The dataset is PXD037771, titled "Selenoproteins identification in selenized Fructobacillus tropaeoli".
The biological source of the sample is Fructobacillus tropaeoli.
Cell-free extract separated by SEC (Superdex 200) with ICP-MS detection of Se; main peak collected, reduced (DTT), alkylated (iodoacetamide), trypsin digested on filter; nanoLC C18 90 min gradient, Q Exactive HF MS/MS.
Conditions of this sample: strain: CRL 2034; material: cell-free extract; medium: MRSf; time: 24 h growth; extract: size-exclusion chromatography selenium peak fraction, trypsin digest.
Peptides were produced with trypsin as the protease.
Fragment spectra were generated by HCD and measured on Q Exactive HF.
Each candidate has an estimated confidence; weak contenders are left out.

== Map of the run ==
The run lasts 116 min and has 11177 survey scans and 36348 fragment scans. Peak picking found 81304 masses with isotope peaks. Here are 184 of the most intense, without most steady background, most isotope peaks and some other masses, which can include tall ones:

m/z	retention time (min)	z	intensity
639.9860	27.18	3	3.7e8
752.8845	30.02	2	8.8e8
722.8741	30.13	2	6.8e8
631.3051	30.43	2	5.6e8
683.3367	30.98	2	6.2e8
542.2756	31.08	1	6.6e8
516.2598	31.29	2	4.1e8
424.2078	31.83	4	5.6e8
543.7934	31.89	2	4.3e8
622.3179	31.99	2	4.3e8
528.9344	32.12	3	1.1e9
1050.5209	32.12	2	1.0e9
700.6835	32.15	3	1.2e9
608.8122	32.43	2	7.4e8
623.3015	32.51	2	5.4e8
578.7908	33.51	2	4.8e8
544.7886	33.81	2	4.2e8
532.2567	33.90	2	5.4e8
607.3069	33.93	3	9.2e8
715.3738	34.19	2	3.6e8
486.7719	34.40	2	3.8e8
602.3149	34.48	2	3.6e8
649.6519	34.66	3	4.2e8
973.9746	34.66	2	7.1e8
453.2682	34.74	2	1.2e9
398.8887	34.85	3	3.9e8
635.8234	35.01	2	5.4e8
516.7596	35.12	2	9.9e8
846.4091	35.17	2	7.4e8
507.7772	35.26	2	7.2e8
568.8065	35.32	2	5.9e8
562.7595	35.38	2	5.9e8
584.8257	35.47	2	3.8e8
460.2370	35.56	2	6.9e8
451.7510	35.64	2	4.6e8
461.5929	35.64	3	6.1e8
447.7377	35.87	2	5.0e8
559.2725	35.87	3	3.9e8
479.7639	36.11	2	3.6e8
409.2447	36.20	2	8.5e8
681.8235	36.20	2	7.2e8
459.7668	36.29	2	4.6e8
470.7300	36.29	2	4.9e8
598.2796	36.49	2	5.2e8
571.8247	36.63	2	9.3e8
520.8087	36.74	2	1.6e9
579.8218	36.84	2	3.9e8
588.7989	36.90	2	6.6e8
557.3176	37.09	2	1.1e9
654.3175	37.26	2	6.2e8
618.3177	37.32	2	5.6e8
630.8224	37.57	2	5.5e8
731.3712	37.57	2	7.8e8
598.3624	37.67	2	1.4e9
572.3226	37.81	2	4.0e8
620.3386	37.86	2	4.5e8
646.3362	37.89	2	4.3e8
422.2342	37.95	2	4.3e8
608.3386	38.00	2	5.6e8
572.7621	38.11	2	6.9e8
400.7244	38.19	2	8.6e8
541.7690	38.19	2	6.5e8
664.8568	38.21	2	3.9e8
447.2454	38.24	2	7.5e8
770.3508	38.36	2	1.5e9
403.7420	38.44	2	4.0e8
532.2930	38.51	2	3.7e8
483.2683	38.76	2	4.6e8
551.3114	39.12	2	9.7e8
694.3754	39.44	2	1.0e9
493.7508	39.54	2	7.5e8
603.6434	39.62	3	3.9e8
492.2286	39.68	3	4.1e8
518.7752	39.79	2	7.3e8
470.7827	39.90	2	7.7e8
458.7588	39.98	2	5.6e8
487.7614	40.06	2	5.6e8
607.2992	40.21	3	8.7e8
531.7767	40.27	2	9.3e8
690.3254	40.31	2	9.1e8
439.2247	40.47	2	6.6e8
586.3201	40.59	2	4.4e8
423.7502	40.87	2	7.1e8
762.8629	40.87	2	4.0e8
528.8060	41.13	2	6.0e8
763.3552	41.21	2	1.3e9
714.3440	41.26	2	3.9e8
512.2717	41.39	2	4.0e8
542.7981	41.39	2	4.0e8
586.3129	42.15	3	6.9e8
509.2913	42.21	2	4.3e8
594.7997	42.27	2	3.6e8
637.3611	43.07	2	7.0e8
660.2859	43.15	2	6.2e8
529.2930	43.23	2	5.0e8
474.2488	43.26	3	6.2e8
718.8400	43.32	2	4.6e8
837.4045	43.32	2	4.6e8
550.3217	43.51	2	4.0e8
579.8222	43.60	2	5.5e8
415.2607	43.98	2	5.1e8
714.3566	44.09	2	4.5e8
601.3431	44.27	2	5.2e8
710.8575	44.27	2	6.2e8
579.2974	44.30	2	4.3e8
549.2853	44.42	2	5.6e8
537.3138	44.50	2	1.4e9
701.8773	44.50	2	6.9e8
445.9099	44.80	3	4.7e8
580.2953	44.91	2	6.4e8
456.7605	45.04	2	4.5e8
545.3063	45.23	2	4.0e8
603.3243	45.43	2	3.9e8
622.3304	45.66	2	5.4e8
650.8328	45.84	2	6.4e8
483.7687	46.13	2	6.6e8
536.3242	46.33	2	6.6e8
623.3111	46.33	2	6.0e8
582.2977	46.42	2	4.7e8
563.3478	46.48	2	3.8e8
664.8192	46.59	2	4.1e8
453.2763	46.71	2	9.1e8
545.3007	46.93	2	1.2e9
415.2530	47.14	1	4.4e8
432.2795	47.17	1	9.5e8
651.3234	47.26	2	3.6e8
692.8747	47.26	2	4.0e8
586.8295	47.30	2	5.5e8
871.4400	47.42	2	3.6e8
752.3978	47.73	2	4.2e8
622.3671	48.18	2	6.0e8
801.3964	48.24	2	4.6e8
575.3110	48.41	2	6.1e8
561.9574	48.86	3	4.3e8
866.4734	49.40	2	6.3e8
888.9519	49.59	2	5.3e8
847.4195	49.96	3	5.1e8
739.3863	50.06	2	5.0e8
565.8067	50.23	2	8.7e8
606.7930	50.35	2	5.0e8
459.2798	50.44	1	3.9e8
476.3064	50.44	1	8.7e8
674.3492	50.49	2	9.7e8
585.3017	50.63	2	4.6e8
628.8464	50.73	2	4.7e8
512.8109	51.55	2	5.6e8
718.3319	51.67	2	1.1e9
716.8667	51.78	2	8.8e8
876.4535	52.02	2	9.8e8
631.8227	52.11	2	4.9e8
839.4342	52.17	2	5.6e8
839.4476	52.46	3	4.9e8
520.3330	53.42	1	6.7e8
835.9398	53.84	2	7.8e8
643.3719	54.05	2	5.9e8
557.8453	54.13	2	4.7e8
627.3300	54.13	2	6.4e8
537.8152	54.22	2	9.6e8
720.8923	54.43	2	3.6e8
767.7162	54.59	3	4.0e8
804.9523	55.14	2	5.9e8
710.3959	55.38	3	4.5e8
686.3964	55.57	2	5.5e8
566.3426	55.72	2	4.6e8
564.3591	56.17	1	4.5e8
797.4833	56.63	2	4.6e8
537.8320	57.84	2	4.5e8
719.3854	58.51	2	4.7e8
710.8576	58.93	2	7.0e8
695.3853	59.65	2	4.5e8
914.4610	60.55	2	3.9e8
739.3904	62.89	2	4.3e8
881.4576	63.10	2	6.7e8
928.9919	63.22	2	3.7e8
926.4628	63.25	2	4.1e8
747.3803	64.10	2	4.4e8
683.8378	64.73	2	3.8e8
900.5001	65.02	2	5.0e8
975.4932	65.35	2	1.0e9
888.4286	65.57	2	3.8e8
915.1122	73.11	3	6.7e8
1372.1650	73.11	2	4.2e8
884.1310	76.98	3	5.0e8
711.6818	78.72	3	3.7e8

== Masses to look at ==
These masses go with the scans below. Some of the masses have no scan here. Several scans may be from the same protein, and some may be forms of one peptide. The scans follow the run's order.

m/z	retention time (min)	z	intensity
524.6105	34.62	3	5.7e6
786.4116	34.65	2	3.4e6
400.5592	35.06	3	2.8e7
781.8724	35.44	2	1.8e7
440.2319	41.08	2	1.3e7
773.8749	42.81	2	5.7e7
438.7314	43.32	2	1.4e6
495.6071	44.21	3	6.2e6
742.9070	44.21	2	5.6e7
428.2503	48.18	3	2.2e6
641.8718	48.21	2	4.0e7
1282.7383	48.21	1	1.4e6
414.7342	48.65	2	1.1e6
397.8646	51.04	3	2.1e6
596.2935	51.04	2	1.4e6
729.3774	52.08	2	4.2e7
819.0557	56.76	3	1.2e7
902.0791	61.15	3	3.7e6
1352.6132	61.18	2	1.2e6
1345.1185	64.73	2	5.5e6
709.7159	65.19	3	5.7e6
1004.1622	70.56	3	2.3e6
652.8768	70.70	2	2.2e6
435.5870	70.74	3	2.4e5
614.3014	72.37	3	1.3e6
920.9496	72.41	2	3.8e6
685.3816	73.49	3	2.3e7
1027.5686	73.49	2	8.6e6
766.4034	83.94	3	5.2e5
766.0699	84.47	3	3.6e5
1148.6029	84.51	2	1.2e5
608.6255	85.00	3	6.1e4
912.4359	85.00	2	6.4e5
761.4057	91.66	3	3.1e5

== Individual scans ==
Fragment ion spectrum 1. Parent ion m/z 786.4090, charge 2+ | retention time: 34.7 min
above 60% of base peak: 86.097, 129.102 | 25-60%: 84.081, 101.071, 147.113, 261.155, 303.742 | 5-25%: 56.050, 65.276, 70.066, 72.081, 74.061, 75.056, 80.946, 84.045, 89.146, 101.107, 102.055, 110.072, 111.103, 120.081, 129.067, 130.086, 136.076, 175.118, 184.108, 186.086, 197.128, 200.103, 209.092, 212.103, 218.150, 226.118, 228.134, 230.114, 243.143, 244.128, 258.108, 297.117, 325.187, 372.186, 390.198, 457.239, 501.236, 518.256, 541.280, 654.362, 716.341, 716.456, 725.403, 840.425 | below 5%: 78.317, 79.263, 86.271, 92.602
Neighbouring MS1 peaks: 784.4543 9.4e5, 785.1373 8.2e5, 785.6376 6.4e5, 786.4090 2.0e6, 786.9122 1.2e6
Marked peaks: 129.102: y1-H2O, 86.097: immonium L/I, 84.081: immonium K-NH3, 261.155: y2, 147.113: y1, 101.071: immonium Q, 244.128: y2-NH3, 372.186: y3-H2O, 130.086: y1-NH3, 654.362: b6, 74.061: immonium T, 84.045: immonium E-H2O, 390.198: y3, 725.403: b7, 102.055: immonium E, 243.143: y2-H2O, 518.256: y4, 501.236: y4-NH3, 840.425: b8, 541.280: b5, 101.107: immonium K
Putative peptide: RANQALADLTQENK (prob. 0.99)
Protein: Geranylgeranyl pyrophosphate synthase (ispA, A0A3F3H0G4)

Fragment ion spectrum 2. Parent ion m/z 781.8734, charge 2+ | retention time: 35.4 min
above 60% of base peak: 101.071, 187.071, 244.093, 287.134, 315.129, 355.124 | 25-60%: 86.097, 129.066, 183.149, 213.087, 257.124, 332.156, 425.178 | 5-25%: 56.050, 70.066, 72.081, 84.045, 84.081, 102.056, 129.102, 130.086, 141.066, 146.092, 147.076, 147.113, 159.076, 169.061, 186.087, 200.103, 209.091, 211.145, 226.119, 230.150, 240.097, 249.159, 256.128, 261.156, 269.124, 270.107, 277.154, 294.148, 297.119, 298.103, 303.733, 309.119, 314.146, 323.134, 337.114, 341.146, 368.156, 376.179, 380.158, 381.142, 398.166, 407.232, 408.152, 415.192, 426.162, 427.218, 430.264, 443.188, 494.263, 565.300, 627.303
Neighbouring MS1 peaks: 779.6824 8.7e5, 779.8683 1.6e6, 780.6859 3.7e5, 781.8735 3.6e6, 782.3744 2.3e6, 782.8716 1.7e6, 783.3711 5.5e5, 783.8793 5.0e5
Marked peaks: 244.093: b3, 315.129: b4, 101.071: immonium Q, 187.071: b2, 287.134: a4, 257.124: int(GAQ), 86.097: immonium L/I, 425.178: b5-H2O, 159.076: a2, 443.188: b5, 294.148: y2, 129.102: y1-H2O, 147.113: y1, 70.066: immonium P, 494.263: y4, 297.119: b4-H2O, 84.045: immonium E-H2O, 426.162: b5-NH3, 427.218: int(PITD), 430.264: y4-CH4SO, 415.192: a5, 130.086: y1-NH3, 407.232: y3, 565.300: y5, 84.081: immonium K-NH3, 102.056: immonium E, 230.150: y2-CH4SO, 169.061: b2-H2O
Putative peptide: GEGAQPITDEASLM(ox)K (prob. 0.99)
Protein: Lipid II:glycine glycyltransferase (Peptidoglycan interpeptide bridge formation enzyme) (FmhB) (R53137_KAKDMLNK_00751, A0ABN9YS09)

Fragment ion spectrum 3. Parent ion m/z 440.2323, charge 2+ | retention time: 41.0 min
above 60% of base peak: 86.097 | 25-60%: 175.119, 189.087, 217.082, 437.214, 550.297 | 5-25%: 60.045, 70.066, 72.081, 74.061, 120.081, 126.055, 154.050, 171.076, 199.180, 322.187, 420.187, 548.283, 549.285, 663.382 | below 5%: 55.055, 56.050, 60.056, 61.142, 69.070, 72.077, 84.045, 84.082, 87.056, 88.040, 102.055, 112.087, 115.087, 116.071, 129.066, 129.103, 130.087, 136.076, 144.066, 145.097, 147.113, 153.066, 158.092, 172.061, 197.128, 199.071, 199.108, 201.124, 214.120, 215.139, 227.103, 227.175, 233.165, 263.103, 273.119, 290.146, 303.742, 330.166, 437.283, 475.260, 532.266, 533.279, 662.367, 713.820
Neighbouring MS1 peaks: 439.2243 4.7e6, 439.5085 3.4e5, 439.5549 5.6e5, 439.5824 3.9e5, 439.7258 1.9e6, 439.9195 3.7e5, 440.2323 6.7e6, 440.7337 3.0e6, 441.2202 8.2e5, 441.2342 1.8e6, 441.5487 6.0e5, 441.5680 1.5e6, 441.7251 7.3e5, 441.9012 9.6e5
Marked peaks: 86.097: immonium L/I, 217.082: b2, 189.087: a2, 175.119: y1, 550.297: y4, 437.214: y3, 663.382: y5, 199.180: int(II-CO), 60.045: a1, 120.081: immonium F, 420.187: y3-NH3, 330.166: b3, 227.175: int(II), 273.119: y2-NH3, 158.092: y1-NH3, 102.055: immonium E, 290.146: y2, 84.045: immonium E-H2O, 112.087: immonium R-NH3, 263.103: int(FD), 199.071: b2-H2O, 88.040: immonium D
Putative peptide: SEIIFDR (prob. 0.99)
Protein: I kappa B kinase complex, IKAP component (FTRO_0070230, A0A3F3H4L2)

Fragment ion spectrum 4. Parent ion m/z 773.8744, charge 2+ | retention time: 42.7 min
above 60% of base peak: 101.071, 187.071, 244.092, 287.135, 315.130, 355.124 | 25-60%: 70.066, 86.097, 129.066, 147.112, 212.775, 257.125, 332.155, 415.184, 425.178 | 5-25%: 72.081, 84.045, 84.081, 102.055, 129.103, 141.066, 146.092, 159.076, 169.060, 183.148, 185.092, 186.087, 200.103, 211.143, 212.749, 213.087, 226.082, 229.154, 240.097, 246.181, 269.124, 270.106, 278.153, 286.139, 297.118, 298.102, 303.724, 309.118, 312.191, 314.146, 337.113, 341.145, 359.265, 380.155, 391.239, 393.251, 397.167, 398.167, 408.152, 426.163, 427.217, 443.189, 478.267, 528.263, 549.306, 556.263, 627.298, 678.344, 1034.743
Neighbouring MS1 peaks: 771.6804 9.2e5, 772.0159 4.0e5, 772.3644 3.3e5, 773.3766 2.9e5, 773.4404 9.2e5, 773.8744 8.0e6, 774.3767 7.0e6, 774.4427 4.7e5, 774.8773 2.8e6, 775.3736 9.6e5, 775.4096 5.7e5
Against scan 2, the neutral mass is about 16.00 Da lighter. Shared peaks include scan 2's b2, b3, b4, b5 and y1. Shifted by that mass: scan 2's y2 to 278.153, y3 to 391.239, y4 to 478.267, y5 to 549.306.
Marked peaks: 244.092: b3, 101.071: immonium Q, 315.130: b4, 287.135: a4, 187.071: b2, 86.097: immonium L/I, 257.125: int(GAQ), 425.178: b5-H2O, 147.112: y1, 70.066: immonium P, 443.189: b5, 159.076: a2, 297.118: b4-H2O, 478.267: y4, 84.045: immonium E-H2O, 278.153: y2, 426.163: b5-NH3, 129.103: y1-H2O, 549.306: y5, 678.344: y6, 627.298: int(PITDEA), 84.081: immonium K-NH3, 226.082: b3-H2O, 556.263: int(PITDE), 391.239: y3, 312.191: int(PIT), 427.217: int(PITD), 169.060: b2-H2O, 102.055: immonium E
Putative peptide: GEGAQPITDEASLMK (prob. 0.99)
Protein: Lipid II:glycine glycyltransferase (Peptidoglycan interpeptide bridge formation enzyme) (FmhB) (R53137_KAKDMLNK_00751, A0ABN9YS09)

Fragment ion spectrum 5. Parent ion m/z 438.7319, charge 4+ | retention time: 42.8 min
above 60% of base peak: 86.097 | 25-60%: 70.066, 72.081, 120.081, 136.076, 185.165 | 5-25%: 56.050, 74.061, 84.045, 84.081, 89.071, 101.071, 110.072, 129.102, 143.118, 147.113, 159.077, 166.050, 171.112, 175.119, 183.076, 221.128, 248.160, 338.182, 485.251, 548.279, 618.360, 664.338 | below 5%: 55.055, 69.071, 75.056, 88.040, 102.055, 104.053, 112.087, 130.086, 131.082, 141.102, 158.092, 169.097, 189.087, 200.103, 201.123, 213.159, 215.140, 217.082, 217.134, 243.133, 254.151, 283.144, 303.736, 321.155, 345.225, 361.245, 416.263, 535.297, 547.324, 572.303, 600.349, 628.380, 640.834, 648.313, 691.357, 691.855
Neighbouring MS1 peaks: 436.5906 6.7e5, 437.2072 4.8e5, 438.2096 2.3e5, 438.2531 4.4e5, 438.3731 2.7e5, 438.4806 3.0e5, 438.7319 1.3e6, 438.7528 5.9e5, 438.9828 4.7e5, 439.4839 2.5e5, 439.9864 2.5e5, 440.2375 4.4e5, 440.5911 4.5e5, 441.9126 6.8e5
Marked peaks: 86.097: immonium L/I, 70.066: immonium P, 136.076: immonium Y, 120.081: immonium F, 143.118: int(GI-CO), 74.061: immonium T, 175.119: y1, 110.072: immonium H, 84.045: immonium E-H2O, 338.182: y2, 485.251: y3, 183.076: b2-NH3, 101.071: immonium Q, 171.112: int(GI), 102.055: immonium E, 648.313: y4, 200.103: b2, 691.855: y10++ iso1, 112.087: immonium R-NH3, 640.834: y9++, 321.155: y2-NH3, 158.092: y1-NH3, 691.357: y10++, 243.133: int(IE), 215.140: int(IT), 572.303: y8++
Putative peptide: AQGITHRPIEYFYR isolated at M+1 (prob. 0.98)
Protein: Lipid II:glycine glycyltransferase (Peptidoglycan interpeptide bridge formation enzyme) (FmhB) (R53137_KAKDMLNK_00751, A0ABN9YS09)

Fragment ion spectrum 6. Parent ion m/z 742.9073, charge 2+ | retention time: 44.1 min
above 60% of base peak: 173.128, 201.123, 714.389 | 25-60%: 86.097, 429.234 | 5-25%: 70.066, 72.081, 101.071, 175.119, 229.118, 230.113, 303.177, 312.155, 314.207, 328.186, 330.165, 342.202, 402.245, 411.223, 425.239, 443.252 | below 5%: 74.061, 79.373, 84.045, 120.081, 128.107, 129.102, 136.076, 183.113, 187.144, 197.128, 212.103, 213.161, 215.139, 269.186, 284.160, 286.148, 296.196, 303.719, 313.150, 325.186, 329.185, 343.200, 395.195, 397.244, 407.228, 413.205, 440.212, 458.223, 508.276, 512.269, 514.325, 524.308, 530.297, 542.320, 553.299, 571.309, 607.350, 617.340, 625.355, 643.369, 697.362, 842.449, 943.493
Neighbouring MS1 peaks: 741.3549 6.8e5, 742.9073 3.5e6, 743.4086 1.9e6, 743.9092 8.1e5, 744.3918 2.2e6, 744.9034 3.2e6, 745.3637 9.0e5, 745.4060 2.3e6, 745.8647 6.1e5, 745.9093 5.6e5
Marked peaks: 201.123: b2, 173.128: a2, 714.389: y6, 86.097: immonium L/I, 429.234: b4, 175.119: y1, 411.223: b4-H2O, 229.118: int(LD), 314.207: b3, 72.081: immonium V, 312.155: int(DLT-H2O), 101.071: immonium Q, 303.177: y2, 402.245: y3, 342.202: int(LDL), 330.165: int(DLT), 230.113: int(TQ), 443.252: int(LDLT), 328.186: int(VLD), 70.066: immonium P, 524.308: b5-H2O, 215.139: int(LT), 313.150: int(QPS), 183.113: b2-H2O, 74.061: a1, 542.320: b5, 842.449: y7, 296.196: b3-H2O, 514.325: a5, 625.355: b6-H2O, 197.128: int(LT-H2O), 212.103: int(TQ-H2O), 617.340: y5, 943.493: y8, 343.200: int(LTQ), 213.161: int(VL), 325.186: int(LTQ-H2O), 697.362: y6-NH3, 187.144: int(LT-CO), 84.045: immonium Q-NH3, 643.369: b6, 458.223: int(DLTQ), 286.148: y2-NH3
Putative peptide: TVLDLTQPSQVQR (prob. 0.99)
Protein: Lipid II:glycine glycyltransferase (Peptidoglycan interpeptide bridge formation enzyme) (FmhB) (R53137_KAKDMLNK_00751, A0ABN9YS09)

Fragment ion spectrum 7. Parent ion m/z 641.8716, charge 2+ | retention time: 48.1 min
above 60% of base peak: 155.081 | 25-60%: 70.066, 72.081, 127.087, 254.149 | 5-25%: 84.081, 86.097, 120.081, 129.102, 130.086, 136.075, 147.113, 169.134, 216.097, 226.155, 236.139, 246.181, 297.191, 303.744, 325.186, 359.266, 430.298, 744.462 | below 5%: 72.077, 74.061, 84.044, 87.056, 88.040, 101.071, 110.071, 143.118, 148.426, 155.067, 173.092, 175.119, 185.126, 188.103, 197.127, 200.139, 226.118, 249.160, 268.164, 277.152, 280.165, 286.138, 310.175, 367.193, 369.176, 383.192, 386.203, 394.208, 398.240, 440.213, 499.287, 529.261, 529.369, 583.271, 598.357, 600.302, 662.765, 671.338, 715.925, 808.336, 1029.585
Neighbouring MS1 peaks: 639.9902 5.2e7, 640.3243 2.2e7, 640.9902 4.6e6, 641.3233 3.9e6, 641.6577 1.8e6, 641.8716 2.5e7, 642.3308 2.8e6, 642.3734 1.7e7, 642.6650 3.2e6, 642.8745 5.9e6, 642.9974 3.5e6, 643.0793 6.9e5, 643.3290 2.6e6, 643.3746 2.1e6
Marked peaks: 155.081: b2, 72.081: immonium V, 127.087: a2, 70.066: immonium P, 254.149: b3, 86.097: immonium L/I, 226.155: a3, 169.134: int(PV-CO), 84.081: immonium K-NH3, 129.102: y1-H2O, 147.113: y1, 430.298: y4, 744.462: y7, 297.191: a4, 246.181: y2, 325.186: b4, 359.266: y3, 236.139: b3-H2O, 130.086: y1-NH3, 216.097: int(TN), 440.213: b5, 197.127: int(PV), 87.056: immonium N, 383.192: int(PVAD), 268.164: int(PVA), 386.203: int(TNVA), 529.369: y5, 88.040: immonium D, 398.240: int(NVAL), 188.103: int(TN-CO), 74.061: immonium T, 286.138: int(VAD), 1029.585: y10, 185.126: int(AL)
Putative peptide: GPVADVTNVALVK (prob. 0.99)
Protein: Lipid II:glycine glycyltransferase (Peptidoglycan interpeptide bridge formation enzyme) (FmhB) (R53137_KAKDMLNK_00751, A0ABN9YS09)

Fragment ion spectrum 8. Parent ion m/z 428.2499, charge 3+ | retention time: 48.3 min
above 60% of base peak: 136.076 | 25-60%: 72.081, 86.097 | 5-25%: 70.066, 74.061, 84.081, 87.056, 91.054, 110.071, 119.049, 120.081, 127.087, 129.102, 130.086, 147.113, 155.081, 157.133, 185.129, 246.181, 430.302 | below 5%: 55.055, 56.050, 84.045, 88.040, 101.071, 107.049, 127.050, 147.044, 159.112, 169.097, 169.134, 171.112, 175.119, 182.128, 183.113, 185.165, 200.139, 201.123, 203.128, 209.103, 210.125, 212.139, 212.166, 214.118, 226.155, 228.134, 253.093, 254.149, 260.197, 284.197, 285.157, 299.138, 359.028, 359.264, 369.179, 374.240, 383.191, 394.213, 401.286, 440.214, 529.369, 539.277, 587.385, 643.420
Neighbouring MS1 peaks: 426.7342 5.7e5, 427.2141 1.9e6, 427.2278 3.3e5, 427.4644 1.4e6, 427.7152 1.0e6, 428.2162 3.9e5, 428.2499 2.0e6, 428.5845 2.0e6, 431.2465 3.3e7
The same neutral mass as scan 7, in a different charge state and at about the same time. The peaks in common include scan 7's b2, b3, b5, y1, y2, y3, y4 and y5.
Marked peaks: 72.081: immonium V, 86.097: immonium L/I, 84.081: immonium K-NH3, 74.061: y1++, 147.113: y1, 129.102: y1-H2O, 130.086: y1-NH3, 70.066: immonium P, 430.302: y4, 87.056: immonium N, 127.087: a2, 155.081: b2, 246.181: y2, 440.214: b5, 359.264: y3, 254.149: b3, 383.191: int(PVAD), 643.420: y6, 529.369: y5, 226.155: a3, 88.040: immonium D, 284.197: int(VAL), 285.157: int(NVA), 539.277: b6
Putative peptide: GPVADVTNVALVK (prob. 0.99)
Protein: Lipid II:glycine glycyltransferase (Peptidoglycan interpeptide bridge formation enzyme) (FmhB) (R53137_KAKDMLNK_00751, A0ABN9YS09)

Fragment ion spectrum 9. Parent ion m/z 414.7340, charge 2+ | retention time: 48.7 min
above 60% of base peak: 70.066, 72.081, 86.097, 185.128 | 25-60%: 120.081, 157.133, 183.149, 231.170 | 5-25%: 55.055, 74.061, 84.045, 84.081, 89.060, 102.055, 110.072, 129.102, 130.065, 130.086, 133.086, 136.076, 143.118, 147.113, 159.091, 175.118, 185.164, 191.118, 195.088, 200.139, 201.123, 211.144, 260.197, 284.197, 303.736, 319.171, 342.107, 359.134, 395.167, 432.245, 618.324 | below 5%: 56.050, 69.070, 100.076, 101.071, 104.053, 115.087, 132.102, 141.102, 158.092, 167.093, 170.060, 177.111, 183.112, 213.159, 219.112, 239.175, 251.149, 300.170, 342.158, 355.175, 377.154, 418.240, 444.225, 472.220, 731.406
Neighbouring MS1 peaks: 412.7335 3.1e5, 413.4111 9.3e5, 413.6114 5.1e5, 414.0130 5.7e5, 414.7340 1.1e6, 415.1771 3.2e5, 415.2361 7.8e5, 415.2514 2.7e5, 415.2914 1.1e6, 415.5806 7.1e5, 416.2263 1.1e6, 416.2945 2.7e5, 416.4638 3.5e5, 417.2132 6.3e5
Marked peaks: 86.097: immonium L/I, 70.066: immonium P, 183.149: a2, 129.102: y1-H2O, 84.081: immonium K-NH3, 147.113: y1, 260.197: y2, 159.091: immonium W, 618.324: y5, 359.134: int(WGD), 211.144: b2, 130.086: y1-NH3, 432.245: y4, 472.220: int(LWGD), 731.406: y6
Putative peptide: PLWGDLK (prob. 0.35) / PIWGDLK (prob. 0.35)
Protein: Lipid II:glycine glycyltransferase (Peptidoglycan interpeptide bridge formation enzyme) (FmhB) (R53137_KAKDMLNK_00751, A0ABN9YS09), if the peptide is right

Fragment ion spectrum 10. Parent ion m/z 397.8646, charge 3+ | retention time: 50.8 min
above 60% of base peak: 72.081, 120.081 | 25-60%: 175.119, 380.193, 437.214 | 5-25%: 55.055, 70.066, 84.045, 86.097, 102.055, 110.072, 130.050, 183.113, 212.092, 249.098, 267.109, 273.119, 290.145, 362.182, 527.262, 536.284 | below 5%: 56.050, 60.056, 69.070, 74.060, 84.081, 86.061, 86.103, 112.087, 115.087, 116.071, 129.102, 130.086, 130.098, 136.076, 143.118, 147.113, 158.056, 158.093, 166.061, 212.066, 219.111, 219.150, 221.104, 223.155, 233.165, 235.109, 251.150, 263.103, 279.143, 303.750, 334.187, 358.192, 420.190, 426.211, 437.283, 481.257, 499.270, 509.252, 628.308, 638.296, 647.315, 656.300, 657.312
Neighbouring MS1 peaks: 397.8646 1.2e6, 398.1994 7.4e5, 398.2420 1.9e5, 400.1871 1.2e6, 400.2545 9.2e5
Marked peaks: 72.081: immonium V, 120.081: immonium F, 437.214: y3, 175.119: y1, 380.193: b3, 267.109: b2, 86.097: immonium L/I, 290.145: y2, 102.055: a1, 84.045: immonium E-H2O, 249.098: b2-H2O, 362.182: b3-H2O, 536.284: y4, 527.262: b4, 273.119: y2-NH3, 110.072: immonium H, 158.093: y1-NH3, 656.300: b5, 420.190: y3-NH3, 509.252: b4-H2O, 263.103: int(FD), 251.150: int(HL), 499.270: a4, 112.087: immonium R-NH3, 638.296: b5-H2O, 235.109: int(FD-CO), 223.155: int(HL-CO), 647.315: y5-H2O, 628.308: a5, 219.111: y3++
Putative peptide: EHLFEVFDR (prob. 0.99)
Protein: I kappa B kinase complex, IKAP component (FTRO_0070230, A0A3F3H4L2)

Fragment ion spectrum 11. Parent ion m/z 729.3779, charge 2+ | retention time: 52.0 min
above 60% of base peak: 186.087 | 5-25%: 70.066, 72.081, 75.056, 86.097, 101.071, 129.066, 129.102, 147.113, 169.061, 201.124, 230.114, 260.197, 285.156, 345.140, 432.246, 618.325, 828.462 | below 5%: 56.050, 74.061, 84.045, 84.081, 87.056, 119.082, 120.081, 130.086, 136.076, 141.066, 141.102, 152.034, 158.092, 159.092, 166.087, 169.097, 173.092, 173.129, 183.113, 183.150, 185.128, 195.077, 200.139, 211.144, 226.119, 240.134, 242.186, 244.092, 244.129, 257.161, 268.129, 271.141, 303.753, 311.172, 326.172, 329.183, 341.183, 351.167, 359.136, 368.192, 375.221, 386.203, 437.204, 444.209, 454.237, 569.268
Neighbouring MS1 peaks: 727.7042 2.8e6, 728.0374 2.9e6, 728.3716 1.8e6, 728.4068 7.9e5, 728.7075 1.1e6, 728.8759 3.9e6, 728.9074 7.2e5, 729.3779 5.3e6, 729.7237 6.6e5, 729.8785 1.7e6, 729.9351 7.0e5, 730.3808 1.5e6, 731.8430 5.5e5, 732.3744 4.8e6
Marked peaks: 186.087: b2, 169.061: b2-NH3, 86.097: immonium L/I, 72.081: immonium V, 432.246: y4, 285.156: b3, 260.197: y2, 129.102: y1-H2O, 147.113: y1, 201.124: int(VT), 618.325: y5, 828.462: y7, 101.071: immonium Q, 345.140: int(TQD), 70.066: immonium P, 230.114: int(TQ), 386.203: b4, 84.081: immonium K-NH3, 84.045: immonium Q-NH3, 74.061: immonium T, 183.113: int(VT-H2O), 173.129: int(VT-CO), 569.268: int(PLWGD), 130.086: y1-NH3, 244.092: int(QD), 211.144: int(PL), 158.092: a2, 444.209: int(VTQD), 368.192: b4-H2O, 159.092: immonium W, 375.221: y3, 326.172: int(DPL), 183.150: int(PL-CO), 268.129: b3-NH3, 359.136: int(WGD), 311.172: int(QVT-H2O), 257.161: a3, 242.186: y2-H2O, 329.183: int(QVT)
Putative peptide: GQVTQDPLWGDLK isolated at M+1 (prob. 0.50) / GQVTQDPIWGDLK isolated at M+1 (prob. 0.50)
Protein: Lipid II:glycine glycyltransferase (Peptidoglycan interpeptide bridge formation enzyme) (FmhB) (R53137_KAKDMLNK_00751, A0ABN9YS09)

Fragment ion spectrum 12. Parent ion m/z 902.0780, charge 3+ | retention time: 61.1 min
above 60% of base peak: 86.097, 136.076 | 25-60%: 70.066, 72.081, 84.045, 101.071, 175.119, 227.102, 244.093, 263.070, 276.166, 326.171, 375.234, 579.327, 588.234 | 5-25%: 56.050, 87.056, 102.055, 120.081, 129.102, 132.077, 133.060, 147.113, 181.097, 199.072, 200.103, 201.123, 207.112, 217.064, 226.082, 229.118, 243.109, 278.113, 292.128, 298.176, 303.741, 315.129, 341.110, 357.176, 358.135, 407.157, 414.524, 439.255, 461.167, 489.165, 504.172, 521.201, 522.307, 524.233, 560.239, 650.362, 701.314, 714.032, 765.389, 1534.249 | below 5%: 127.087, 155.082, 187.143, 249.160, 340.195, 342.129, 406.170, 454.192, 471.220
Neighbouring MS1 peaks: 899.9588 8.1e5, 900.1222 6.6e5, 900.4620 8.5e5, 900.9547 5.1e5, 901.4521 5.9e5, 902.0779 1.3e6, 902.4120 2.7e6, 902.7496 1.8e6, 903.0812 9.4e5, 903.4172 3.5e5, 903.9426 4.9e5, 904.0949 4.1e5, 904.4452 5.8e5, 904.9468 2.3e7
Marked peaks: 86.097: immonium L/I, 136.076: immonium Y, 326.171: int(PEV), 101.071: immonium Q, 276.166: y2, 244.093: int(QD), 72.081: immonium V, 263.070: b2, 588.234: b5, 579.327: y5, 70.066: immonium P, 375.234: y3, 227.102: int(PE), 175.119: y1, 84.045: immonium E-H2O, 650.362: y6, 489.165: b4, 765.389: y7, 701.314: b6, 120.081: immonium F, 243.109: int(NQ), 358.135: int(NQD), 315.129: int(DQA), 292.128: int(YQ), 407.157: int(YQD), 439.255: int(PEVL), 229.118: int(EV), 560.239: a5, 201.123: int(VT), 522.307: y4, 278.113: int(YN), 357.176: int(QDL), 200.103: int(QA), 87.056: immonium N, 461.167: a4, 199.072: b2-CH4SO, 102.055: immonium E, 524.233: b5-CH4SO, 521.201: int(YNQD), 342.129: int(DPE), 406.170: int(YNQ), 471.220: int(NQDL)
Putative peptide: M(ox)DPEVLYNQDLDQAYQDAGFVTR (prob. 0.99)
Protein: Lipid II:glycine glycyltransferase (Peptidoglycan interpeptide bridge formation enzyme) (FmhB) (R53137_KAKDMLNK_00751, A0ABN9YS09)

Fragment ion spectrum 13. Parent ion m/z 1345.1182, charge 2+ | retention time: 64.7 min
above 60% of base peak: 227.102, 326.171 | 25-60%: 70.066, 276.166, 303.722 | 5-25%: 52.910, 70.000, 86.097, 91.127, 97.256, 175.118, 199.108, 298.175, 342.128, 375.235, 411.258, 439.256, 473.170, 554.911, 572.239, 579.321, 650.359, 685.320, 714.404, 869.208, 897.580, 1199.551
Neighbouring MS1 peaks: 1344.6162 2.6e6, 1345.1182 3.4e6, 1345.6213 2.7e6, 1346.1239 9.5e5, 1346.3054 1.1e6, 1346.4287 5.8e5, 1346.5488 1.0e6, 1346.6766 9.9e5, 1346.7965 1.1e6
Marked peaks: 326.171: int(PEV), 70.066: immonium P, 276.166: y2, 572.239: b5, 473.170: b4, 439.256: int(PEVL), 342.128: int(DPE), 650.359: y6, 579.321: y5, 175.118: y1, 685.320: b6, 375.235: y3, 86.097: immonium L/I
Putative peptide: MDPEVLYNQDLDQAYQDAGFVTR isolated at M+1 (prob. 0.90)
Protein: Lipid II:glycine glycyltransferase (Peptidoglycan interpeptide bridge formation enzyme) (FmhB) (R53137_KAKDMLNK_00751, A0ABN9YS09)

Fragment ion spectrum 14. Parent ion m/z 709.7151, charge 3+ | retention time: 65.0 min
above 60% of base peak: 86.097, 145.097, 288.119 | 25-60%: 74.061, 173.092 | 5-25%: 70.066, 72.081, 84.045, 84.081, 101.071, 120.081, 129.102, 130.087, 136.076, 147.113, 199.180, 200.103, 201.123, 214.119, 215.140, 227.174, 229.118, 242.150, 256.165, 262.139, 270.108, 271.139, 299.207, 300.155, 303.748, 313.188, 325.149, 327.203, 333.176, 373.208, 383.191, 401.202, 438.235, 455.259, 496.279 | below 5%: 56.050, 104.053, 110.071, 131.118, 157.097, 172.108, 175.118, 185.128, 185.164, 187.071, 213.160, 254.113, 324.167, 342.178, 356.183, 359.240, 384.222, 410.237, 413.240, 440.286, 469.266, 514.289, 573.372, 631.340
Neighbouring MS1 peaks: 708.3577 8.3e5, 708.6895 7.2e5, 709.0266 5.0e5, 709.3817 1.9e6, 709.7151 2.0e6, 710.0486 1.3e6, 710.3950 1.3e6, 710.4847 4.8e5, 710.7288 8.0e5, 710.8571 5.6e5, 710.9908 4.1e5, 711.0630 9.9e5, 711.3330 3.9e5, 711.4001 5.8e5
Marked peaks: 86.097: immonium L/I, 288.119: b3, 145.097: a2, 173.092: b2, 74.061: y1++, 129.102: y1-H2O, 401.202: b4, 229.118: int(DL), 101.071: immonium Q, 242.150: int(LQ), 201.123: int(DL-CO), 136.076: immonium Y, 373.208: a4, 147.113: y1, 327.203: int(AAAL), 214.119: int(AAA), 262.139: y2, 313.188: int(LQA), 333.176: y3, 84.081: immonium K-NH3, 271.139: int(QAA), 200.103: int(QA), 84.045: immonium Q-NH3, 256.165: int(AAL), 300.155: int(ADL), 199.180: int(LL-CO), 130.087: y1-NH3, 383.191: b4-H2O, 496.279: b5-H2O, 227.174: int(LL), 270.108: b3-H2O, 110.071: immonium H, 342.178: int(QAAA), 187.071: int(AD), 631.340: y6, 172.108: int(QA-CO), 384.222: int(LQAA), 185.128: int(AL), 514.289: b5, 413.240: int(ADLL)
Putative peptide: TADLLQAAALIGGHYANLADK isolated at M+1 (prob. 0.90)
Protein: Geranylgeranyl pyrophosphate synthase (ispA, A0A3F3H0G4)

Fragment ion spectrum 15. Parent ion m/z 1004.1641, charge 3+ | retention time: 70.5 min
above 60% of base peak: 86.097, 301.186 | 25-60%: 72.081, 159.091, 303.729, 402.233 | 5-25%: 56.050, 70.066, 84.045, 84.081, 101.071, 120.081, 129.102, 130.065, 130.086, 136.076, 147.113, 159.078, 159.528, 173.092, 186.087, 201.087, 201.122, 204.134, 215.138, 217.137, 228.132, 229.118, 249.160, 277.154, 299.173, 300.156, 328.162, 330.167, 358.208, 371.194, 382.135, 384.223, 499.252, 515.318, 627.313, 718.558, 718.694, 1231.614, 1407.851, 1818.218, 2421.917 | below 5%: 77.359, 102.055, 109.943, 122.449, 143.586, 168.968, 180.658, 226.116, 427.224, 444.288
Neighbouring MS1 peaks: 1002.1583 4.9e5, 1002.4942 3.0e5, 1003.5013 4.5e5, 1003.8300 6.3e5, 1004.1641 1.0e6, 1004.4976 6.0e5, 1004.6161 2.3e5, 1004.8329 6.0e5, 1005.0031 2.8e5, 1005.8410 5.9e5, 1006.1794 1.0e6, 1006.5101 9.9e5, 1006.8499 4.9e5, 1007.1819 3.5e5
Marked peaks: 301.186: y3, 86.097: immonium L/I, 402.233: y4, 159.091: immonium W, 72.081: immonium V, 70.066: immonium P, 129.102: y1-H2O, 201.087: b2, 300.156: b3, 84.045: immonium E-H2O, 101.071: immonium Q, 204.134: y2, 147.113: y1, 186.087: int(GQ), 249.160: y5-H2O++, 229.118: int(EV), 173.092: a2, 515.318: y5, 136.076: immonium Y, 84.081: immonium K-NH3, 499.252: b5, 215.138: int(LT), 228.132: int(QV), 627.313: b6, 371.194: b4, 384.223: y4-H2O, 201.122: int(EV-CO), 299.173: int(VAQ), 130.086: y1-NH3, 328.162: int(AQQ), 102.055: immonium E
Putative peptide: AEVAQQVSNQSSSDWGQMLTYALLTPGK isolated at M+1 (prob. 0.85)
Protein: Geranylgeranyl pyrophosphate synthase (ispA, A0A3F3H0G4)

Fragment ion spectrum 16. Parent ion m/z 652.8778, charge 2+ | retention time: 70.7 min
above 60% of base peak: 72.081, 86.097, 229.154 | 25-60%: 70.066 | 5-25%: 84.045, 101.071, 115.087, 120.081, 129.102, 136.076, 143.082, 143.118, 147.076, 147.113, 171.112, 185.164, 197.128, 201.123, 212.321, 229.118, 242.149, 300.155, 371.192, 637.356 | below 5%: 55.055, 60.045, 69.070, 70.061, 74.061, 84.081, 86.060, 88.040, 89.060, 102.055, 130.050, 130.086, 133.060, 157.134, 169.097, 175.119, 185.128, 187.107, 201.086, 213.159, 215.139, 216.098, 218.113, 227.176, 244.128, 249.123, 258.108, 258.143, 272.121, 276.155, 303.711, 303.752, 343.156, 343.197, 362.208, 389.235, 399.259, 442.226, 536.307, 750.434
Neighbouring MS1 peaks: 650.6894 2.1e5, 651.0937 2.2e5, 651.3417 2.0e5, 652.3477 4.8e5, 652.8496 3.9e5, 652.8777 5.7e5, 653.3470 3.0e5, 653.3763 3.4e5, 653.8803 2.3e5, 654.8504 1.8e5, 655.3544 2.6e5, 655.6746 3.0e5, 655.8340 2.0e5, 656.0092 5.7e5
Marked peaks: 72.081: immonium V, 86.097: immonium L/I, 143.082: b2, 120.081: immonium F, 201.123: int(VE-CO), 242.149: b3, 229.118: int(VE), 115.087: a2, 197.128: int(IT-H2O), 147.113: y1, 300.155: int(AVE), 637.356: y5, 171.112: int(AV), 129.102: y1-H2O, 143.118: int(AV-CO), 371.192: b4, 84.045: immonium E-H2O, 536.307: y4, 750.434: y6, 276.155: y2, 84.081: immonium K-NH3, 130.086: y1-NH3, 102.055: immonium E, 389.235: y3, 185.128: int(AL), 74.061: immonium T, 201.086: int(EA), 249.123: int(TF), 258.143: y2-H2O, 442.226: b5, 343.197: a4, 362.208: int(ITF), 157.134: int(AL-CO), 227.176: int(LI), 399.259: int(ALIT), 215.139: int(IT)
Putative peptide: AAVEALITFLEK (prob. 0.99)
Protein: Phosphoserine aminotransferase (serC, A0ABM9MP17)

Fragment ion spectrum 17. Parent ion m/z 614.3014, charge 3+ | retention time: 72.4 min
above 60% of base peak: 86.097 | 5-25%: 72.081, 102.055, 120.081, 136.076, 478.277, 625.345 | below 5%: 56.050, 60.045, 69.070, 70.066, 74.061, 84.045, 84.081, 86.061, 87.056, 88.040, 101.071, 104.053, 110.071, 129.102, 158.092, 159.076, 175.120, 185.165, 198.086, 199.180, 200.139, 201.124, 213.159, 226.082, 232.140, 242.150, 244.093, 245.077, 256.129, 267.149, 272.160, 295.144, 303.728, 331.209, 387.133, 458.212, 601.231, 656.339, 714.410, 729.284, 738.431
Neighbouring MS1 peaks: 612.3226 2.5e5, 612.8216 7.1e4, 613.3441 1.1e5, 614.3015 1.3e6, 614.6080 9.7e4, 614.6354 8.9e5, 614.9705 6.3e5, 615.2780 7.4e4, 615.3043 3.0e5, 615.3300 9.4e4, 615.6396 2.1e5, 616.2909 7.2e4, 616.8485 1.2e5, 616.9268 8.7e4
Marked peaks: 86.097: immonium L/I, 72.081: immonium V, 120.081: immonium F, 625.345: y5, 478.277: y4, 102.055: immonium E, 84.045: immonium E-H2O, 232.140: y2, 87.056: immonium N, 331.209: y3, 175.120: y1, 104.053: immonium M, 101.071: a1, 226.082: int(EN-H2O), 245.077: int(DE), 244.093: int(EN), 387.133: b4-NH3, 295.144: int(FF), 198.086: b2-H2O, 60.045: immonium S, 738.431: y6, 158.092: y1-NH3, 601.231: b6-NH3, 267.149: int(FF-CO), 88.040: immonium D, 729.284: b7-H2O
Putative peptide: QSMGVDEIENLFFVGR (prob. 0.90)
Protein: I kappa B kinase complex, IKAP component (FTRO_0070230, A0A3F3H4L2)

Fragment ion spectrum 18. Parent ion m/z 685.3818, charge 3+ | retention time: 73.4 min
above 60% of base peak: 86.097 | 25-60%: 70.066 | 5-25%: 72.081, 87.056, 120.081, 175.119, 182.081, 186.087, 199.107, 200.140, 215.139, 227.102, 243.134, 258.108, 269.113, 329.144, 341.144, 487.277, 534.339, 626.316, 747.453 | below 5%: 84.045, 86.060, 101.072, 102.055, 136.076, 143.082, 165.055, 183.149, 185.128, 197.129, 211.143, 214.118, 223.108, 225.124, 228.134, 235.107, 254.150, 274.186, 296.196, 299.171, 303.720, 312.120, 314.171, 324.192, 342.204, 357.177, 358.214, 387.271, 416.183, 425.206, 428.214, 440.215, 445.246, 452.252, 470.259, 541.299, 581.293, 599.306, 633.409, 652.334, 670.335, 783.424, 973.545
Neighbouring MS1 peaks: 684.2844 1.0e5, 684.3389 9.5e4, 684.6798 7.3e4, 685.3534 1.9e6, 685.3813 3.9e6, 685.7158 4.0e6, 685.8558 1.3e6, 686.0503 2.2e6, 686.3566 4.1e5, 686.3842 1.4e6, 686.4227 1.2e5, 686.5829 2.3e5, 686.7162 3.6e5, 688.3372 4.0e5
Marked peaks: 86.097: immonium L/I, 70.066: immonium P, 72.081: immonium V, 87.056: immonium N, 243.134: b2, 534.339: y4, 215.139: a2, 175.119: y1, 227.102: int(PE), 186.087: int(AN), 120.081: immonium F, 487.277: y8++, 341.144: int(PEN), 329.144: int(QEA), 199.107: int(PE-CO), 747.453: y6, 258.108: int(QE), 200.140: int(VQ-CO), 228.134: int(VQ), 211.143: int(LP), 670.335: b6, 274.186: y2, 214.118: int(NV), 387.271: y3, 299.171: int(LAN), 183.149: int(LP-CO), 973.545: y8, 101.072: immonium Q, 185.128: int(AL), 652.334: b6-H2O, 581.293: b5-H2O, 633.409: y5, 324.192: b3-H2O, 428.214: int(VQEA), 440.215: int(PENV), 452.252: b4-H2O, 314.171: int(EAL), 357.177: int(VQE), 783.424: b7, 342.204: b3, 225.124: b2-H2O, 102.055: a1, 84.045: immonium E-H2O, 599.306: b5, 470.259: b4
Putative peptide: ELVQEALANLPENVFLVR (prob. 0.99)
Protein: Lipid II:glycine glycyltransferase (Peptidoglycan interpeptide bridge formation enzyme) (FmhB) (R53137_KAKDMLNK_00751, A0ABN9YS09)

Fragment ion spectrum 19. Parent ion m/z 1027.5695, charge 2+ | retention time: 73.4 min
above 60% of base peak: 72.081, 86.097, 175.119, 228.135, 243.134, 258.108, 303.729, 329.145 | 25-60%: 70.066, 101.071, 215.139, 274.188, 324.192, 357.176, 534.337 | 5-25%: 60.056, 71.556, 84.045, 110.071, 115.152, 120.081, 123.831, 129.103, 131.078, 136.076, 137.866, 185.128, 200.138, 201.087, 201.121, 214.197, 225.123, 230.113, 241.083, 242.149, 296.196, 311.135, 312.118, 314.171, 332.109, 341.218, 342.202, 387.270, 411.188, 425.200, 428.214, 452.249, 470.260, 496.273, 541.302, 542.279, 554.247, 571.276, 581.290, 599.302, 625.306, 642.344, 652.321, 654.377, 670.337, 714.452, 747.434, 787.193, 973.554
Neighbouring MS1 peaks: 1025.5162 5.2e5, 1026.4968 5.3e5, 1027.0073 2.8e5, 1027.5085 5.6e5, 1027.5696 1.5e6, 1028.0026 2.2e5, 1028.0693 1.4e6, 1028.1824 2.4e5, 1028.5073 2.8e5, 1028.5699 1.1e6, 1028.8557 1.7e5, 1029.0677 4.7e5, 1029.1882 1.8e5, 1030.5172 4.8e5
The same neutral mass as scan 18, at another charge and at about the same time. Recurring here: scan 18's b4, b5, b6, y1, y2, y3, y4 and y8.
Marked peaks: 86.097: immonium L/I, 72.081: immonium V, 243.134: b2, 258.108: int(QE), 175.119: y1, 329.145: int(QEA), 228.135: int(VQ), 215.139: a2, 101.071: immonium Q, 534.337: y4, 274.188: y2, 324.192: b3-H2O, 357.176: int(VQE), 70.066: immonium P, 428.214: int(VQEA), 599.302: b5, 470.260: b4, 452.249: b4-H2O, 84.045: immonium E-H2O, 670.337: b6, 341.218: int(LVQ), 387.270: y3, 581.290: b5-H2O, 314.171: int(EAL), 342.202: b3, 652.321: b6-H2O, 120.081: immonium F, 225.123: b2-H2O, 973.554: y8, 311.135: int(QEA-H2O), 230.113: int(QE-CO), 201.087: int(EA), 642.344: a6, 200.138: int(VQ-CO), 185.128: int(AL)
Putative peptide: ELVQEALANLPENVFLVR (prob. 0.99)
Protein: Lipid II:glycine glycyltransferase (Peptidoglycan interpeptide bridge formation enzyme) (FmhB) (R53137_KAKDMLNK_00751, A0ABN9YS09)

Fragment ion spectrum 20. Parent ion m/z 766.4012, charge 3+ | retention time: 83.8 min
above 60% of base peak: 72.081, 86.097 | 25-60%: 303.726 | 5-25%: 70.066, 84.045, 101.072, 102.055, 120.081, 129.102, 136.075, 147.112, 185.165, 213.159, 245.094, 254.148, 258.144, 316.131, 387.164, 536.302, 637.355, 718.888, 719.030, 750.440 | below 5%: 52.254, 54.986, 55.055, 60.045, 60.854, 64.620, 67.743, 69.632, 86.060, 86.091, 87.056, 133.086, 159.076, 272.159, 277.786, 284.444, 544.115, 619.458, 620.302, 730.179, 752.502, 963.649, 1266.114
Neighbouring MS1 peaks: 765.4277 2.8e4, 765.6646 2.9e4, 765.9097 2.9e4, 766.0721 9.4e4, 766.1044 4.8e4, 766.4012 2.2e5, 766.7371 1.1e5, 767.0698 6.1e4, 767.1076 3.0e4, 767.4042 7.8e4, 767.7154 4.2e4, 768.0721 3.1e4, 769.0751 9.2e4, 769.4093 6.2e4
Marked peaks: 86.097: immonium L/I, 72.081: immonium V, 70.066: immonium P, 316.131: int(PM(ox)A), 245.094: int(PM(ox)), 147.112: y1, 120.081: immonium F, 254.148: b3-H2O, 129.102: y1-H2O, 637.355: y5, 136.075: immonium Y, 101.072: immonium Q, 750.440: y6, 84.045: immonium E-H2O, 536.302: y4, 102.055: immonium E, 258.144: y2-H2O, 60.045: immonium S, 159.076: b2, 272.159: b3, 87.056: immonium N, 620.302: b6
Putative peptide: ASLYNAQPM(ox)AAVEALITFLEK isolated at M+1 (prob. 0.90)
Protein: Phosphoserine aminotransferase (serC, A0ABM9MP17)

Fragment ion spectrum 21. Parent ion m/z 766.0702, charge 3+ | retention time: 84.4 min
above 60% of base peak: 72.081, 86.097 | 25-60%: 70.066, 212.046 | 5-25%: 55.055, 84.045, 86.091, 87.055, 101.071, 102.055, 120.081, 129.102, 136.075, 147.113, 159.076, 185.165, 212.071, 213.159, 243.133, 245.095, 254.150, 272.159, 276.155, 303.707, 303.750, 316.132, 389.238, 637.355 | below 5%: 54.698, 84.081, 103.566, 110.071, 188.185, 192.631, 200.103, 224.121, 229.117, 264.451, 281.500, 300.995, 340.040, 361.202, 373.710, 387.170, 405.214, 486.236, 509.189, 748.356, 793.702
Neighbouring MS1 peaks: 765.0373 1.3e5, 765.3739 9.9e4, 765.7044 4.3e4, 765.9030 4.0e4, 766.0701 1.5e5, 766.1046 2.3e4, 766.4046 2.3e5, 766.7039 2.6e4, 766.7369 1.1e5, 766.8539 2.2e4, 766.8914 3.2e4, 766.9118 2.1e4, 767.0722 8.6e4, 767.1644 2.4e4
Relative to scan 16, the neutral mass is about 991.45 Da heavier. The peaks in common include that scan's y1, y2, y3 and y5.
Marked peaks: 86.097: immonium L/I, 72.081: immonium V, 70.066: immonium P, 136.075: immonium Y, 120.081: immonium F, 254.150: b3-H2O, 245.095: int(PM(ox)), 84.045: immonium E-H2O, 316.132: int(PM(ox)A), 147.113: y1, 129.102: y1-H2O, 389.238: y3, 101.071: immonium Q, 276.155: y2, 87.055: immonium N, 102.055: immonium E, 243.133: int(LE), 272.159: b3, 159.076: b2, 637.355: y5, 387.170: int(PM(ox)AA), 748.356: b7, 229.117: int(VE), 84.081: immonium K-NH3, 486.236: int(PM(ox)AAV), 200.103: int(AQ)
Putative peptide: ASLYNAQPM(ox)AAVEALITFLEK (prob. 0.90)
Protein: Phosphoserine aminotransferase (serC, A0ABM9MP17)

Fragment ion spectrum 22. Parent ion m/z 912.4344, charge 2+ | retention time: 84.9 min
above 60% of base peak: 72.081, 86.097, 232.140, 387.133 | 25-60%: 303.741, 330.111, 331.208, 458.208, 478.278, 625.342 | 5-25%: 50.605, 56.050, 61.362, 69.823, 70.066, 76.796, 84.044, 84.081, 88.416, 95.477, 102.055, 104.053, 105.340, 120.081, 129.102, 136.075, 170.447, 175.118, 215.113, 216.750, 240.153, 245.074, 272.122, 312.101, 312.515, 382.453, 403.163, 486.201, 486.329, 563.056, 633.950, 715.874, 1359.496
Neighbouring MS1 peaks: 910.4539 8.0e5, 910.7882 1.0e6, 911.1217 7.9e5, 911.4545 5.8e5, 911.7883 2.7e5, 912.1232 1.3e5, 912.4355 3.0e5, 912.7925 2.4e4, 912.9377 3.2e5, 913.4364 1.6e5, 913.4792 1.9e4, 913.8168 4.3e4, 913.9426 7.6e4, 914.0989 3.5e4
Against scan 17, this peptide measures about 17.03 Da lighter. Recurring here: that scan's y1, y2, y3, y4 and y5.
Marked peaks: 232.140: y2, 86.097: immonium L/I, 387.133: b4, 72.081: immonium V, 478.278: y4, 331.208: y3, 458.208: a5, 330.111: b3, 625.342: y5, 486.201: b5, 104.053: immonium M, 272.122: int(GVD), 120.081: immonium F, 175.118: y1, 312.101: b3-H2O, 215.113: y2-NH3, 102.055: immonium E, 84.044: a1, 403.163: int(MGVD), 245.074: int(DE)
Putative peptide: (pyro)-QSMGVDEIENLFFVGR (prob. 0.99)
Protein: I kappa B kinase complex, IKAP component (FTRO_0070230, A0A3F3H4L2)

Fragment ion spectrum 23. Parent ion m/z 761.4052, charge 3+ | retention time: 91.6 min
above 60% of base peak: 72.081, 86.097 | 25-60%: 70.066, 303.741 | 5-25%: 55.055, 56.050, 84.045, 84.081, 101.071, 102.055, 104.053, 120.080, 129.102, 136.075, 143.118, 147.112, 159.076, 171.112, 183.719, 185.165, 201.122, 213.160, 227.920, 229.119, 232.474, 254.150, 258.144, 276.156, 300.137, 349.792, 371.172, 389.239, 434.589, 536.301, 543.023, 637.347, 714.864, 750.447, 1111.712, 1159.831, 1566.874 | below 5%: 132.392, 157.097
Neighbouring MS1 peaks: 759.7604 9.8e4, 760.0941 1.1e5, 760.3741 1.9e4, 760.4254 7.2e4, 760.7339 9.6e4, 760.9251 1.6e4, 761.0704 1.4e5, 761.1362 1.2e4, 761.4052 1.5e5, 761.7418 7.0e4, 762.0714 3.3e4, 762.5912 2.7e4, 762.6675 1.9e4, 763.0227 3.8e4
Marked peaks: 86.097: immonium L/I, 72.081: immonium V, 70.066: immonium P, 637.347: y5, 102.055: immonium E, 120.080: immonium F, 101.071: immonium Q, 136.075: immonium Y, 536.301: y4, 147.112: y1, 129.102: y1-H2O, 104.053: immonium M, 389.239: y3, 201.122: int(SL), 84.045: immonium E-H2O, 229.119: int(VE), 750.447: y6, 84.081: immonium K-NH3, 254.150: b3-H2O, 258.144: y2-H2O, 143.118: int(AV-CO), 371.172: int(PMAA), 159.076: b2, 171.112: int(AV), 300.137: int(PMA), 276.156: y2
Putative peptide: ASLYNAQPMAAVEALITFLEK isolated at M+2 (prob. 0.90)
Protein: Phosphoserine aminotransferase (serC, A0ABM9MP17)

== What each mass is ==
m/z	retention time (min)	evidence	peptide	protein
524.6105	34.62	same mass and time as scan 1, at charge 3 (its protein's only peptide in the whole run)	RANQALADLTQENK	ispA (rests on one peptide)
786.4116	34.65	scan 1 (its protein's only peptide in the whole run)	RANQALADLTQENK	ispA (rests on one peptide)
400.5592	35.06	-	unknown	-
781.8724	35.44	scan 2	GEGAQPITDEASLM(ox)K	Lipid II:glycine glycyltransferase (Peptidoglycan interpeptide bridge formation enzyme) (FmhB) (A0ABN9YS09)
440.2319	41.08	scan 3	SEIIFDR	I kappa B kinase complex, IKAP component (A0A3F3H4L2)
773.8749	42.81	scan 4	GEGAQPITDEASLMK	Lipid II:glycine glycyltransferase (Peptidoglycan interpeptide bridge formation enzyme) (FmhB) (A0ABN9YS09)
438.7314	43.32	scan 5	AQGITHRPIEYFYR isolated at M+1	Lipid II:glycine glycyltransferase (Peptidoglycan interpeptide bridge formation enzyme) (FmhB) (A0ABN9YS09)
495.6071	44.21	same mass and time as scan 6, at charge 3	TVLDLTQPSQVQR	Lipid II:glycine glycyltransferase (Peptidoglycan interpeptide bridge formation enzyme) (FmhB) (A0ABN9YS09)
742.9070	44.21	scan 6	TVLDLTQPSQVQR	Lipid II:glycine glycyltransferase (Peptidoglycan interpeptide bridge formation enzyme) (FmhB) (A0ABN9YS09)
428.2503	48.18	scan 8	GPVADVTNVALVK	Lipid II:glycine glycyltransferase (Peptidoglycan interpeptide bridge formation enzyme) (FmhB) (A0ABN9YS09)
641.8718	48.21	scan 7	GPVADVTNVALVK	Lipid II:glycine glycyltransferase (Peptidoglycan interpeptide bridge formation enzyme) (FmhB) (A0ABN9YS09)
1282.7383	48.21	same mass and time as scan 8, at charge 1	GPVADVTNVALVK	Lipid II:glycine glycyltransferase (Peptidoglycan interpeptide bridge formation enzyme) (FmhB) (A0ABN9YS09)
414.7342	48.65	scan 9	PLWGDLK (only a guess)	Lipid II:glycine glycyltransferase (Peptidoglycan interpeptide bridge formation enzyme) (FmhB) (A0ABN9YS09), if the peptide is right
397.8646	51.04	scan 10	EHLFEVFDR	I kappa B kinase complex, IKAP component (A0A3F3H4L2)
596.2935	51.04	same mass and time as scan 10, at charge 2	EHLFEVFDR	I kappa B kinase complex, IKAP component (A0A3F3H4L2)
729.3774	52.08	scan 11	GQVTQDPLWGDLK isolated at M+1 (I or L uncertain)	Lipid II:glycine glycyltransferase (Peptidoglycan interpeptide bridge formation enzyme) (FmhB) (A0ABN9YS09)
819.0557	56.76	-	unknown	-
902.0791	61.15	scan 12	M(ox)DPEVLYNQDLDQAYQDAGFVTR	Lipid II:glycine glycyltransferase (Peptidoglycan interpeptide bridge formation enzyme) (FmhB) (A0ABN9YS09)
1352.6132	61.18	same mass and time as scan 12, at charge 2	M(ox)DPEVLYNQDLDQAYQDAGFVTR	Lipid II:glycine glycyltransferase (Peptidoglycan interpeptide bridge formation enzyme) (FmhB) (A0ABN9YS09)
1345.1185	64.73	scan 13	MDPEVLYNQDLDQAYQDAGFVTR isolated at M+1	Lipid II:glycine glycyltransferase (Peptidoglycan interpeptide bridge formation enzyme) (FmhB) (A0ABN9YS09)
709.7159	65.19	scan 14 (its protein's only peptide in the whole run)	TADLLQAAALIGGHYANLADK isolated at M+1	ispA (rests on one peptide)
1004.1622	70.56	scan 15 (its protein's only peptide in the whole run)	AEVAQQVSNQSSSDWGQMLTYALLTPGK isolated at M+1	ispA (rests on one peptide)
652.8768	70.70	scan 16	AAVEALITFLEK	serC
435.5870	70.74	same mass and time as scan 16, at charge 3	AAVEALITFLEK	serC
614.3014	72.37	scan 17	QSMGVDEIENLFFVGR	I kappa B kinase complex, IKAP component (A0A3F3H4L2)
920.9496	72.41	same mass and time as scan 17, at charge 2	QSMGVDEIENLFFVGR	I kappa B kinase complex, IKAP component (A0A3F3H4L2)
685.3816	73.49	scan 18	ELVQEALANLPENVFLVR	Lipid II:glycine glycyltransferase (Peptidoglycan interpeptide bridge formation enzyme) (FmhB) (A0ABN9YS09)
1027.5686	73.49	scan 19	ELVQEALANLPENVFLVR	Lipid II:glycine glycyltransferase (Peptidoglycan interpeptide bridge formation enzyme) (FmhB) (A0ABN9YS09)
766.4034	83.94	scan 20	ASLYNAQPM(ox)AAVEALITFLEK isolated at M+1	serC
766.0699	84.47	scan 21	ASLYNAQPM(ox)AAVEALITFLEK	serC
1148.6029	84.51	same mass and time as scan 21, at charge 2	ASLYNAQPM(ox)AAVEALITFLEK	serC
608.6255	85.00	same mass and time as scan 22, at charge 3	(pyro)-QSMGVDEIENLFFVGR	I kappa B kinase complex, IKAP component (A0A3F3H4L2)
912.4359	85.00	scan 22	(pyro)-QSMGVDEIENLFFVGR	I kappa B kinase complex, IKAP component (A0A3F3H4L2)
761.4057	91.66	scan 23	ASLYNAQPMAAVEALITFLEK isolated at M+2	serC

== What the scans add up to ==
- Scans 1, 14 and 15: 3 peptides of Geranylgeranyl pyrophosphate synthase (ispA, A0A3F3H0G4). These scans cover residues 21-48, 188-208 and 263-276 of its 292 residues.
- Scans 2, 4, 5, 6, 7, 8, 11, 12, 13, 18 and 19: 7 peptides of Lipid II:glycine glycyltransferase (Peptidoglycan interpeptide bridge formation enzyme) (FmhB) (R53137_KAKDMLNK_00751, A0ABN9YS09). These scans cover residues 2-14, 25-37, 77-130, 155-169 and 211-224 of its 346 residues. Scan 9 may belong here too.
- Scans 3, 10, 17 and 22: 3 peptides of I kappa B kinase complex, IKAP component (FTRO_0070230, A0A3F3H4L2). These scans cover residues 25-40, 65-71 and 82-90 of its 100 residues.
- Scans 16, 20, 21 and 23: 2 peptides of Phosphoserine aminotransferase (serC, A0ABM9MP17). These scans cover residues 348-368 of its 375 residues.